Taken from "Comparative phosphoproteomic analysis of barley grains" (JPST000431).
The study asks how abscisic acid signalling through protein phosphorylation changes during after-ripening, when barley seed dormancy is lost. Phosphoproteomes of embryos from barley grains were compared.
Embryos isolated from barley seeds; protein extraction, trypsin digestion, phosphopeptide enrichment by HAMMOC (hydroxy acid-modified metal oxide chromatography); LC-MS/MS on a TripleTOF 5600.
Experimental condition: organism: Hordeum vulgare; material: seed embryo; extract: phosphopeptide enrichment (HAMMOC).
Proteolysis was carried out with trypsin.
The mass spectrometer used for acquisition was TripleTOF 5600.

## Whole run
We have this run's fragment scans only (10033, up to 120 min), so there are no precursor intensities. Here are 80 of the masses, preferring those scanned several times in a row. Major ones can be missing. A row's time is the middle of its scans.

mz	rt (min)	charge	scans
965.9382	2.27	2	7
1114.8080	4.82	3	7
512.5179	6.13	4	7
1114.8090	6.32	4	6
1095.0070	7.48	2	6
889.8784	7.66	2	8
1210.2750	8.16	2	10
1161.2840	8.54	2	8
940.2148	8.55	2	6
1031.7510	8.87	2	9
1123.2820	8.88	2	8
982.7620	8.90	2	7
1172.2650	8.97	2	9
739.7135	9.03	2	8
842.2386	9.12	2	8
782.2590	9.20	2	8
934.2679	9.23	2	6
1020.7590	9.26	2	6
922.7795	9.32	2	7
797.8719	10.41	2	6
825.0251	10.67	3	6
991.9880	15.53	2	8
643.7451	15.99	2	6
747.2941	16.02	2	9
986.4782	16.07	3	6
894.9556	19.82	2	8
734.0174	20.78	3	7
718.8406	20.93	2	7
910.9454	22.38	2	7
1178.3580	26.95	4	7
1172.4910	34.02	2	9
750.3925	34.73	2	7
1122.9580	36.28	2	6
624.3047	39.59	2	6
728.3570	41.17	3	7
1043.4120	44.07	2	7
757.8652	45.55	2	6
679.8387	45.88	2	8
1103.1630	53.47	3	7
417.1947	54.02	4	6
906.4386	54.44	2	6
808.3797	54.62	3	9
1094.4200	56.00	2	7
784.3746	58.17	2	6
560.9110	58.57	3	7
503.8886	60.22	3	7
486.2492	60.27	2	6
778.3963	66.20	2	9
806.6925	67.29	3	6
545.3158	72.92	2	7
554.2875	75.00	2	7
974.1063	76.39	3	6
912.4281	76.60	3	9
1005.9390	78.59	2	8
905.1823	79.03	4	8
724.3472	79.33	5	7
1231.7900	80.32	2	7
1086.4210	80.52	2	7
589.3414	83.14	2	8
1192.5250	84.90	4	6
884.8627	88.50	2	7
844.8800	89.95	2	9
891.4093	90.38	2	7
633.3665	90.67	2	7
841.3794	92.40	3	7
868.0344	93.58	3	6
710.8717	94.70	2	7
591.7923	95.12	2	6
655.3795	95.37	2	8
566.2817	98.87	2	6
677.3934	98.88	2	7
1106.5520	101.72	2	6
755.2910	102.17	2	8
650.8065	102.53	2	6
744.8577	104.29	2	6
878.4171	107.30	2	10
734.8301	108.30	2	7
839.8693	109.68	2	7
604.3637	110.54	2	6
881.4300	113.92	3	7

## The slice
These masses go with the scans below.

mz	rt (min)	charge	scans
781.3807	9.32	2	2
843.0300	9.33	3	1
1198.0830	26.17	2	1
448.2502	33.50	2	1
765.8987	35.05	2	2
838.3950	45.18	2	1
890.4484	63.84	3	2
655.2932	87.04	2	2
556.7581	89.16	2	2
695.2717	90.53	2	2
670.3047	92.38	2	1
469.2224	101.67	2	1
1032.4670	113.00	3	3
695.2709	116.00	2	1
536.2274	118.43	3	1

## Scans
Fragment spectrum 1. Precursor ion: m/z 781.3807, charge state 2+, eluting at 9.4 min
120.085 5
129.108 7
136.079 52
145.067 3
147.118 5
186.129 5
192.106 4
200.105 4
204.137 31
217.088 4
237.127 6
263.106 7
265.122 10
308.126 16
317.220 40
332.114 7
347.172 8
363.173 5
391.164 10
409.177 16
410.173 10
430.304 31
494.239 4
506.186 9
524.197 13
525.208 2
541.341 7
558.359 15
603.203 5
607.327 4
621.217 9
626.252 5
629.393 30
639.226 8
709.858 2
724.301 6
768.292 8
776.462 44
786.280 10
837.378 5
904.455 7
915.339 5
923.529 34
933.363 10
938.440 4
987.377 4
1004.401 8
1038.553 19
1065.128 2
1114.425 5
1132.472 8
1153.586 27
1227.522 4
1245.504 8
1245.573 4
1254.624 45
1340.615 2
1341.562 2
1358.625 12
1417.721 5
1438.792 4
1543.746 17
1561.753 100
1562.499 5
Ion assignments: y(2) = 204.137 | y(3) = 317.220 | y(4) = 430.304 | y(5) = 558.359 | y(6) = 629.393 | y(7) = 776.462 | y(8) = 923.529 | y(9) = 1038.553 | y(10) = 1153.586 | y(11) = 1254.624 | y(12) = 1417.721 | b(3) = 308.126 | b(4) = 409.177 | b(5) = 524.197 | b(6) = 639.226 | b(7) = 786.280 | b(8) = 933.363 | b(9) = 1004.401 | b(10) = 1132.472 | b(12) = 1358.625 | y(5)-NH3 = 541.341 | b(4)-H2O = 391.164 | b(5)-H2O = 506.186 | b(6)-H2O = 621.217 | b(7)-H2O = 768.292 | b(8)-H2O = 915.339 | b(11)-H2O = 1227.522 | b(12)-H2O = 1340.615 | parent = 1561.753 | int. AQ = 200.105 | int. FAQ = 347.172 | int. DFF = 410.173 | int. FFAQ = 494.239
Proposed peptide: SGYTDDFFAQILGK, 99%

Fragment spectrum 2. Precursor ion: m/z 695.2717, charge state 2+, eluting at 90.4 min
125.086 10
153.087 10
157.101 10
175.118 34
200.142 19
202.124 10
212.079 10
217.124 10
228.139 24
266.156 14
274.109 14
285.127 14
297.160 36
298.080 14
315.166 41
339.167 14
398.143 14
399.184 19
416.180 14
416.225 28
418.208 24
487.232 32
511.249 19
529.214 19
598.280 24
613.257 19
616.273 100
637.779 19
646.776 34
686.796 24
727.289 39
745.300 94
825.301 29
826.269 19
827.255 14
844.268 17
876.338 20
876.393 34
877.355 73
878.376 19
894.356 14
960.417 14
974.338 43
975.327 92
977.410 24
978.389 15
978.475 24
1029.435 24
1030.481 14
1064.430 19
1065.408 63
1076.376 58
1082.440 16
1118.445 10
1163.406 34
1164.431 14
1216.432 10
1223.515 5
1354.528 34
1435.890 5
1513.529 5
Ion assignments: y(1) = 175.118 | y(4) = 418.208 | y(8) = 974.338 | b(3) = 228.139 | b(4) = 315.166 | b(5) = 416.225 | y(5)-H3PO4 = 487.232 | y(6)-H3PO4 = 616.273 | y(7)-H3PO4 = 745.300 | y(7)-NH3 = 826.269 | y(8)-H3PO4 = 876.338 | y(9)-H3PO4 = 977.410 | y(10)-H3PO4 = 1064.430 | b(4)-H2O = 297.160 | a(3) = 200.142
Proposed peptide: GGLSTMEES[Phospho]GGER, 99%

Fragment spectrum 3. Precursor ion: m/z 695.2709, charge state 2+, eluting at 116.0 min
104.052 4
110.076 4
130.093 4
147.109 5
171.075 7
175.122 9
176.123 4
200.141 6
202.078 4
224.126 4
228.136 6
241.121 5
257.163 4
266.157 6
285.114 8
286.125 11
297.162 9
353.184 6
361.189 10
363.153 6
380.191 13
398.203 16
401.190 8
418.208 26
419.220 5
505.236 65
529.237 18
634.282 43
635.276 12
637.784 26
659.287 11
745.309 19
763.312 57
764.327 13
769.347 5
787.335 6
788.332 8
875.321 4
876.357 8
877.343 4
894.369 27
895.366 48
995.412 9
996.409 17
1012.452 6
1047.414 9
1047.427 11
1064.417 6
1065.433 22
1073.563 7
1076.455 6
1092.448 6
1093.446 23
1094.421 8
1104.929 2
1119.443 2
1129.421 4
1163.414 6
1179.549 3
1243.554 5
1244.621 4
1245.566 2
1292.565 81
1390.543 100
The same precursor as scan 2, but 26 min later. A modification may sit on another residue here, which would move the fragments between the two sites. Recurring here: scan 2's b(3), y(1) and y(4).
Ion assignments: y(1) = 175.122 | y(3) = 361.189 | y(4) = 418.208 | y(5) = 505.236 | y(6) = 634.282 | y(7) = 763.312 | y(8) = 894.369 | y(9) = 995.412 | b(3) = 228.136 | y(7)-H2O = 745.309 | y(8)-H2O = 876.357 | y(8)-NH3 = 877.343 | y(10)-H3PO4 = 1064.417 | b(4)-H3PO4 = 297.162 | b(5)-H3PO4 = 398.203 | b(6)-H3PO4 = 529.237 | b(8)-H3PO4 = 787.335 | a(3) = 200.141 | immonium M = 104.052
Proposed peptide: GGLS[Phospho]TMEESGGER, 98%

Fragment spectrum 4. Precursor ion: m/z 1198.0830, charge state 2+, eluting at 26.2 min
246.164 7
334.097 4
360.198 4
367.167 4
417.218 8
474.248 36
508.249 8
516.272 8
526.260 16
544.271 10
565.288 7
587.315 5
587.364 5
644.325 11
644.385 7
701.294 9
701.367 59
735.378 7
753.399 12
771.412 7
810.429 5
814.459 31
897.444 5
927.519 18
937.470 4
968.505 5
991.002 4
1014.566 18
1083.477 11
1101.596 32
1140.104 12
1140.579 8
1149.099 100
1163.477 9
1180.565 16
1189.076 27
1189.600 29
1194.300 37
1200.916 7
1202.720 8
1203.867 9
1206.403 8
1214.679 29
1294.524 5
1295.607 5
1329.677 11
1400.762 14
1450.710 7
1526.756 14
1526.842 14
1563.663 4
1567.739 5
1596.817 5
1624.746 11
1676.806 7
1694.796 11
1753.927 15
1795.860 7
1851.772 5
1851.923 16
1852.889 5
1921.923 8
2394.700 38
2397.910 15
Ion assignments: y(3) = 360.198 | y(4) = 417.218 | y(5) = 474.248 | y(6) = 587.315 | y(8) = 701.367 | y(9) = 814.459 | y(10) = 927.519 | y(11) = 1014.566 | y(12) = 1101.596 | y(13) = 1214.679 | y(15) = 1400.762 | y(16) = 1567.739 | y(17) = 1624.746 | b(7) = 544.271 | b(19) = 1694.796 | b(22) = 1921.923 | y(16)-H3PO4 2+ = 735.378 | y(20)-H3PO4 = 1753.927 | b(7)-H2O = 526.260 | b(10)-H2O = 753.399 | b(12)-H3PO4 = 897.444 | b(14)-H2O = 1163.477 | b(19)-H3PO4 = 1596.817 | b(19)-H2O = 1676.806 | parent-H3PO4 2+ = 1149.099 | parent-H2O 2+ = 1189.076
Proposed peptide: AGSTGGLGGLGS[Phospho]ADLSSLLGGLGGNAR, 99%

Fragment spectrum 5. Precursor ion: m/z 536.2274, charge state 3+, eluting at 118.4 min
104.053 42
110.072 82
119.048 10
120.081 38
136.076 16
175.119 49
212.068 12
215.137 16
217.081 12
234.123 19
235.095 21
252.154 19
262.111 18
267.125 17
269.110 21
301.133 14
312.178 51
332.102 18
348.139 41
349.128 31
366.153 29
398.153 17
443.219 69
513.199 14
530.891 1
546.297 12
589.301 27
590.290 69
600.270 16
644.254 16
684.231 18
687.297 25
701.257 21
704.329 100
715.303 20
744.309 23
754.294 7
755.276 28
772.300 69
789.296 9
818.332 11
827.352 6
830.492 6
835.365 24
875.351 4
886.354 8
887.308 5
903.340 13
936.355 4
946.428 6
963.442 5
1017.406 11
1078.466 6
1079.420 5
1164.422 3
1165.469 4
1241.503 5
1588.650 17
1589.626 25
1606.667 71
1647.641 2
Ion assignments: y(1) = 175.119 | y(2) = 312.178 | y(3) = 443.219 | y(4) = 590.290 | y(5) = 704.329 | y(6) = 835.365 | y(8) = 963.442 | y(9) = 1078.466 | y(10) = 1241.503 | b(3) = 366.153 | b(5) = 644.254 | b(6) = 701.257 | b(7) = 772.300 | b(8) = 903.340 | y(5)-NH3 = 687.297 | y(6)-NH3 = 818.332 | b(2)-NH3 = 212.068 | b(3)-H2O = 348.139 | b(3)-NH3 = 349.128 | b(6)-NH3 = 684.231 | b(7)-H2O = 754.294 | b(7)-NH3 = 755.276 | a(7) = 744.309 | a(8) = 875.351 | parent = 1606.667 | int. HY = 301.133 | immonium M = 104.053 | immonium H = 110.072 | immonium F = 120.081 | immonium Y = 136.076
Proposed peptide: NNHYDGAMNFMHR, 99%

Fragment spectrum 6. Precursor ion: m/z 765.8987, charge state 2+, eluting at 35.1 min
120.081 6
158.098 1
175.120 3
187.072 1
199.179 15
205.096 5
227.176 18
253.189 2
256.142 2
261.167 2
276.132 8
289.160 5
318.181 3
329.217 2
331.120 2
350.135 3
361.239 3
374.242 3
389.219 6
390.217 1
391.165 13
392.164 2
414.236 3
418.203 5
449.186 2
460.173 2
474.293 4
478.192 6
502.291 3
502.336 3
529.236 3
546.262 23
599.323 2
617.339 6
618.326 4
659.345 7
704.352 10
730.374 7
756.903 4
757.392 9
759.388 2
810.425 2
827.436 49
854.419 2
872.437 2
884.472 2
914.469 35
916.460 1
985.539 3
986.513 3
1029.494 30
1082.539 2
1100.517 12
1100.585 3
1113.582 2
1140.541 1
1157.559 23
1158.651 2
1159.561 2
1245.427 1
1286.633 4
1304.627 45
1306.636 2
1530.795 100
Ion assignments: y(1) = 175.120 | y(2) = 289.160 | y(3) = 418.203 | y(4) = 546.262 | y(5) = 659.345 | y(6) = 730.374 | y(7) = 827.436 | y(8) = 914.469 | y(9) = 1029.494 | y(10) = 1100.517 | y(11) = 1157.559 | y(12) = 1304.627 | b(2) = 227.176 | b(3) = 374.242 | b(6) = 617.339 | b(7) = 704.352 | b(9) = 872.437 | b(10) = 985.539 | b(11) = 1113.582 | y(4)-NH3 = 529.236 | y(7)-NH3 = 810.425 | y(10)-H2O = 1082.539 | y(11)-NH3 = 1140.541 | y(12)-H2O = 1286.633 | b(6)-H2O = 599.323 | a(2) = 199.179 | parent-H2O 2+ = 756.903 | parent-NH3 2+ = 757.392 | parent = 1530.795 | int. AD = 187.072 | int. FG = 205.096 | int. FGA = 276.132 | int. IFG = 318.181 | int. IFGA = 389.219 | immonium F = 120.081
Proposed peptide: LIFGADSPAIQENR, 99%

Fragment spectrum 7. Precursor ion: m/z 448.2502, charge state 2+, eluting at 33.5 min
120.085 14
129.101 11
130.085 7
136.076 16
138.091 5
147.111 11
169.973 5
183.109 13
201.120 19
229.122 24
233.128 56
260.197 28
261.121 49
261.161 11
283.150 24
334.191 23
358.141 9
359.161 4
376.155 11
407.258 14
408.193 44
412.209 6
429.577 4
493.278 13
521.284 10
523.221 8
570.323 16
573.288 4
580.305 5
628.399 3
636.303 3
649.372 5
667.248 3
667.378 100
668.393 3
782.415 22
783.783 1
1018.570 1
Ion assignments: y(1) = 147.111 | y(2) = 260.197 | y(3) = 407.258 | y(4) = 570.323 | y(5) = 667.378 | y(5) 2+ = 334.191 | y(6) = 782.415 | b(2) = 229.122 | b(5) = 636.303 | y(1)-H2O = 129.101 | y(1)-NH3 = 130.085 | a(2) = 201.120 | int. PY-CO = 233.128 | int. PY = 261.121 | int. PYF = 408.193 | immonium Y = 136.076
Proposed peptide: IDPYFLK, 99%

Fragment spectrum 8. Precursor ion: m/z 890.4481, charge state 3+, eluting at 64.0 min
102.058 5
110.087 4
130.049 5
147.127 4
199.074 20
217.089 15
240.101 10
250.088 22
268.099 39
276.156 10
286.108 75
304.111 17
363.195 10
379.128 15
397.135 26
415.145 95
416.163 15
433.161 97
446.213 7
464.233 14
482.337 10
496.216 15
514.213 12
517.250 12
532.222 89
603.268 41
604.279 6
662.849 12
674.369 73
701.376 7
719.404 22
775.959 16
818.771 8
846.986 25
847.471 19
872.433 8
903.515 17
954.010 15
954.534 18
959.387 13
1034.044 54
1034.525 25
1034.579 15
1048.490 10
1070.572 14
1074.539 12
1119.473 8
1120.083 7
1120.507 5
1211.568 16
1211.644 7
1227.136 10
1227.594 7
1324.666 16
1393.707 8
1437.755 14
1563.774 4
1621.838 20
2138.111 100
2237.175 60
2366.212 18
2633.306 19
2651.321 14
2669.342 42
Ion assignments: y(2) = 276.156 | y(4) = 464.233 | y(6) = 674.369 | y(10) = 1074.539 | y(11) = 1211.568 | y(12) = 1324.666 | y(12) 2+ = 662.849 | y(13) = 1437.755 | y(17) 2+ = 903.515 | y(18) 2+ = 954.010 | y(19) 2+ = 1034.044 | y(20) = 2138.111 | y(21) = 2237.175 | y(22) = 2366.212 | y(23) 2+ = 1227.136 | b(1) = 130.049 | b(3) = 304.111 | b(4) = 433.161 | b(5) = 532.222 | b(6) = 603.268 | b(2)-H2O = 199.074 | b(3)-H2O = 286.108 | b(4)-H2O = 415.145 | b(5)-H2O = 514.213 | parent = 2669.342
Proposed peptide: [Acetyl]-SSSEVAC[Carbamidomethyl]TLAALILHDDGIPITSEK, 99%

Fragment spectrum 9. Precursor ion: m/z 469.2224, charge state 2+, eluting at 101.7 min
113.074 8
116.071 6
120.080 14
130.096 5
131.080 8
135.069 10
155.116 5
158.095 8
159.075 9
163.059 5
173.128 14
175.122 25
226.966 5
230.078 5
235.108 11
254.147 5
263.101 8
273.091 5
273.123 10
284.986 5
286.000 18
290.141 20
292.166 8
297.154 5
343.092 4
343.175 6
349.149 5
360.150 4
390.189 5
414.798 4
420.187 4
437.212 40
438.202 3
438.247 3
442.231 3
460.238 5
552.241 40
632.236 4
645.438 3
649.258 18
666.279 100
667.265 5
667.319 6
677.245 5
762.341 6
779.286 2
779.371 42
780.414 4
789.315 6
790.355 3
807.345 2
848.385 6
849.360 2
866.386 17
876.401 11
Ion assignments: y(2) = 290.141 | y(3) = 437.212 | y(4) = 552.241 | y(5) = 666.279 | y(6) = 779.371 | y(6) 2+ = 390.189 | y(7) = 866.386 | b(2) = 159.075 | y(1)-NH3 = 158.095 | y(2)-NH3 = 273.123 | y(3)-NH3 = 420.187 | y(5)-NH3 = 649.258 | y(6)-NH3 = 762.341 | y(7)-H2O = 848.385 | y(7)-NH3 = 849.360 | b(3)-H2O = 254.147 | a(2) = 131.080 | int. DF-CO = 235.108 | int. DF = 263.101 | immonium F = 120.080
Proposed peptide: ASLNDFDR, 99%

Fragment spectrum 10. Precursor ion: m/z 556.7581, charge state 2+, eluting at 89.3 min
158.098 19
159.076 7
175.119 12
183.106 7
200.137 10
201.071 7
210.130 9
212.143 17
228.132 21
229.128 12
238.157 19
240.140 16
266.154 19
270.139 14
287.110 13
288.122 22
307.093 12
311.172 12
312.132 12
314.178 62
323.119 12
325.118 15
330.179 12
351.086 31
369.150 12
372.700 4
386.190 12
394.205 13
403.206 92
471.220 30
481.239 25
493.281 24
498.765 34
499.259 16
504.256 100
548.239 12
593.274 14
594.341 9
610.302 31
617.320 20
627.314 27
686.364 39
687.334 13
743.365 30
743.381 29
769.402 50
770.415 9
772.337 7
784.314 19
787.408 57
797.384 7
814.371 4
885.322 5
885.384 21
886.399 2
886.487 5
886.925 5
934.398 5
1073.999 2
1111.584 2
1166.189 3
Ion assignments: y(1) = 175.119 | y(4) = 403.206 | y(5) = 504.256 | y(8) = 885.384 | b(3) = 228.132 | y(7)-H3PO4 = 686.364 | y(8)-H3PO4 = 787.408 | y(8)-H3PO4 2+ = 394.205 | y(9)-H3PO4 = 886.487 | b(4)-H2O = 311.172 | a(3) = 200.137 | parent-NH3 2+ = 548.239
Proposed peptide: GAVTS[Phospho]LTGGNR, 98%

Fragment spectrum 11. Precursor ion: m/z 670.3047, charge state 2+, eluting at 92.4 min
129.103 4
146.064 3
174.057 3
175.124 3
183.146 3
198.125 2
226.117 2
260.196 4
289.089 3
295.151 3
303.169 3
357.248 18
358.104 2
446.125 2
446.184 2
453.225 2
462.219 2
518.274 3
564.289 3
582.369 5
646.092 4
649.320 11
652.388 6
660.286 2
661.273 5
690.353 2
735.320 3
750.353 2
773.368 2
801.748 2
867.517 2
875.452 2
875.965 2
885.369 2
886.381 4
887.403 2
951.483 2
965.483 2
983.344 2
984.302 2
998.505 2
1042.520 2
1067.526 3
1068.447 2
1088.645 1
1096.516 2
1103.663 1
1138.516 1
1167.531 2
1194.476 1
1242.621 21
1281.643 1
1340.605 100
Ion assignments: y(2) = 260.196 | y(3) = 357.248 | y(5) = 582.369 | b(1) = 174.057 | b(2) = 289.089 | b(8) = 983.344 | y(1)-H2O = 129.103 | b(3)-H2O = 358.104 | b(8)-H3PO4 = 885.369 | a(1) = 146.064
Proposed peptide: [Acetyl]-MDSSKS[Phospho]PQPLK, 80%; [Acetyl]-MDS[Phospho]SKSPQPLK, 10%
The site of the modification is ambiguous.

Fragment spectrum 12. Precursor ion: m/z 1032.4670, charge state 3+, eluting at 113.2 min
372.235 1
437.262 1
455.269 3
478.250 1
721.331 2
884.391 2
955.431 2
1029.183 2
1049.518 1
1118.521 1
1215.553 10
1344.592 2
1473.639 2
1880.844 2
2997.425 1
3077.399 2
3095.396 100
Ion assignments: y(4) = 478.250 | y(7) = 884.391 | y(8) = 955.431 | y(9) = 1118.521 | y(10) = 1215.553 | y(11) = 1344.592 | y(12) = 1473.639 | b(3) = 372.235 | b(6) = 721.331 | b(9) = 1049.518 | b(16) = 1880.844 | b(4)-H3PO4 = 455.269 | parent = 3095.396
Proposed peptide: RSKT[Phospho]PASLQSQETQEEPYAYQDETTK, 65%; RSKTPAS[Phospho]LQSQETQEEPYAYQDETTK, 20%
The site of the modification is ambiguous.

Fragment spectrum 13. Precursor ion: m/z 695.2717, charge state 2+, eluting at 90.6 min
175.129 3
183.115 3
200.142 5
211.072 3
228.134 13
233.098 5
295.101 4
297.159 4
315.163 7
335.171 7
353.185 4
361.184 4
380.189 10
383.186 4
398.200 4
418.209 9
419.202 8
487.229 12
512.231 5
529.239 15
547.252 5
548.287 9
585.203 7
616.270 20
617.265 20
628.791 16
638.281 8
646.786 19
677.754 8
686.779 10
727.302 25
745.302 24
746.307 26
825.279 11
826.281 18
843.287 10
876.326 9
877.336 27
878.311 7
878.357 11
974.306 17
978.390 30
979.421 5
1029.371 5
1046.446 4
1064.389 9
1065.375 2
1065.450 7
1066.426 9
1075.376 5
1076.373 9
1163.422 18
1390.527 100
The same precursor as scan 2 and at about the same time. Shared peaks include that scan's b(3), b(4) and y(4).
Ion assignments: y(3) = 361.184 | y(4) = 418.209 | y(5) = 585.203 | y(7) = 843.287 | y(9) = 1075.376 | b(3) = 228.134 | b(4) = 315.163 | b(6) = 547.252 | b(10) = 1029.371 | y(5)-H3PO4 = 487.229 | y(6)-H3PO4 = 616.270 | y(7)-H3PO4 = 745.302 | y(7)-H2O = 825.279 | b(4)-H2O = 297.159 | b(5)-H2O = 398.200 | b(6)-H2O = 529.239 | a(3) = 200.142
Proposed peptide: GGLSTMEES[Phospho]GGER, 99%

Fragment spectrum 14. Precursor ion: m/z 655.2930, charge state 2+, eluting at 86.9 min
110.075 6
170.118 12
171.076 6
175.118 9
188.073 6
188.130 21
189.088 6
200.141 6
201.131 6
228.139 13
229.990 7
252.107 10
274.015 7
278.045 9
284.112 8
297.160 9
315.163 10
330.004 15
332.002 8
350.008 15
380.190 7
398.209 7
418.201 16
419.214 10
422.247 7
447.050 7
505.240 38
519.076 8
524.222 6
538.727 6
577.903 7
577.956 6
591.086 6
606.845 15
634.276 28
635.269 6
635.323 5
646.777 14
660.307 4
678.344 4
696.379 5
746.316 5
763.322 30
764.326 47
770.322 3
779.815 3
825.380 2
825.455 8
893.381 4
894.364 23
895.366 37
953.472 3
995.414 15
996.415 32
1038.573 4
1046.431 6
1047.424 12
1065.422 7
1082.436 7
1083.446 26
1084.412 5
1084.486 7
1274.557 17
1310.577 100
Compared with scan 3, the neutral mass is about 79.96 Da lighter. Shared peaks include that scan's b(3), y(1), y(4), y(5), y(6), y(7), y(8) and y(9).
Ion assignments: y(1) = 175.118 | y(4) = 418.201 | y(5) = 505.240 | y(6) = 634.276 | y(7) = 763.322 | y(8) = 894.364 | y(9) = 995.414 | y(10) = 1082.436 | b(3) = 228.139 | b(4) = 315.163 | y(10)-NH3 = 1065.422 | b(4)-H2O = 297.160 | b(5)-H2O = 398.209 | a(3) = 200.141 | parent-NH3 2+ = 646.777
Proposed peptide: GGLSTMEESGGER, 90%

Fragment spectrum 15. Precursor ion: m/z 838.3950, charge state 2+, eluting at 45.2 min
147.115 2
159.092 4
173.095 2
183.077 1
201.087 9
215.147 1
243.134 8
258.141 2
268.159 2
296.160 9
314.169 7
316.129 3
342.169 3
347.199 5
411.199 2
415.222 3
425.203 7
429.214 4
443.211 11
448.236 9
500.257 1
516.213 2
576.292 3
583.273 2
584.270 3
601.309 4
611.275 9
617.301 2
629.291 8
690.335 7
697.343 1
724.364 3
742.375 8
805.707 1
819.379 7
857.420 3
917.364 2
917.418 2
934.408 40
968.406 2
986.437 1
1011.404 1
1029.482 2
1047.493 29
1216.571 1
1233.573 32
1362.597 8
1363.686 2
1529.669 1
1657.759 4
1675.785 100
Ion assignments: y(1) = 147.115 | y(3) = 347.199 | y(4) = 448.236 | y(5) = 576.292 | y(6) = 690.335 | y(7) = 819.379 | y(8) = 934.408 | y(9) = 1047.493 | y(10) = 1233.573 | y(10) 2+ = 617.301 | y(11) = 1362.597 | b(2) = 201.087 | b(3) = 314.169 | b(4) = 443.211 | b(5) = 629.291 | b(6) = 742.375 | b(7) = 857.420 | b(8) = 986.437 | b(13) = 1529.669 | y(2)-H2O = 258.141 | y(9)-H2O = 1029.482 | y(10)-NH3 = 1216.571 | b(2)-H2O = 183.077 | b(3)-H2O = 296.160 | b(4)-H2O = 425.203 | b(5)-H2O = 611.275 | b(6)-H2O = 724.364 | a(2) = 173.095 | parent = 1675.785 | int. LE = 243.134 | int. EW = 316.129 | int. LEW-H2O = 411.199 | int. LEW = 429.214 | immonium W = 159.092
Proposed peptide: EALEWLDENQTAEK, 99%

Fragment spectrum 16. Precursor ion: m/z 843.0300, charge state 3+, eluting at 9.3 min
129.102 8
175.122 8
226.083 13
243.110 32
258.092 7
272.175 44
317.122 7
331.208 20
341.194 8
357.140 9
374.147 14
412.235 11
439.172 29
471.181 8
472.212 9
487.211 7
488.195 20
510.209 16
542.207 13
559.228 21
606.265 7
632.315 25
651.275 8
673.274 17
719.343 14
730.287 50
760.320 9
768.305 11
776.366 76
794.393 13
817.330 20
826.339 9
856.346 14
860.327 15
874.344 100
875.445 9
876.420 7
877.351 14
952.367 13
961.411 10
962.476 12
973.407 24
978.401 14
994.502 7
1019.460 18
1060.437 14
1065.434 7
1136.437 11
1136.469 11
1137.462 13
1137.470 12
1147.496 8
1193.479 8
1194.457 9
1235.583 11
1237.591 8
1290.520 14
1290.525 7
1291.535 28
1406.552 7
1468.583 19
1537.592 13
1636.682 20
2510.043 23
Ion assignments: nothing assigned
Proposed peptide: not identified

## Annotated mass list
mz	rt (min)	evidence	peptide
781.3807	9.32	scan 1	SGYTDDFFAQILGK
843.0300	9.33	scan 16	not assigned
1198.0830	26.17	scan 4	AGSTGGLGGLGS[Phospho]ADLSSLLGGLGGNAR
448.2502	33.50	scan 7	IDPYFLK
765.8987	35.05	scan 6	LIFGADSPAIQENR
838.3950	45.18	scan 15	EALEWLDENQTAEK
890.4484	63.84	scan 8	[Acetyl]-SSSEVAC[Carbamidomethyl]TLAALILHDDGIPITSEK
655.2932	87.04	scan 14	GGLSTMEESGGER
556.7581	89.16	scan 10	GAVTS[Phospho]LTGGNR
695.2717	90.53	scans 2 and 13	GGLSTMEES[Phospho]GGER
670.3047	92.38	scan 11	[Acetyl]-MDSSKS[Phospho]PQPLK (site uncertain)
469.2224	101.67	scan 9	ASLNDFDR
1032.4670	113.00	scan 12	RSKT[Phospho]PASLQSQETQEEPYAYQDETTK (site uncertain)
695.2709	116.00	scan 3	GGLS[Phospho]TMEESGGER
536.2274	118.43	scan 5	NNHYDGAMNFMHR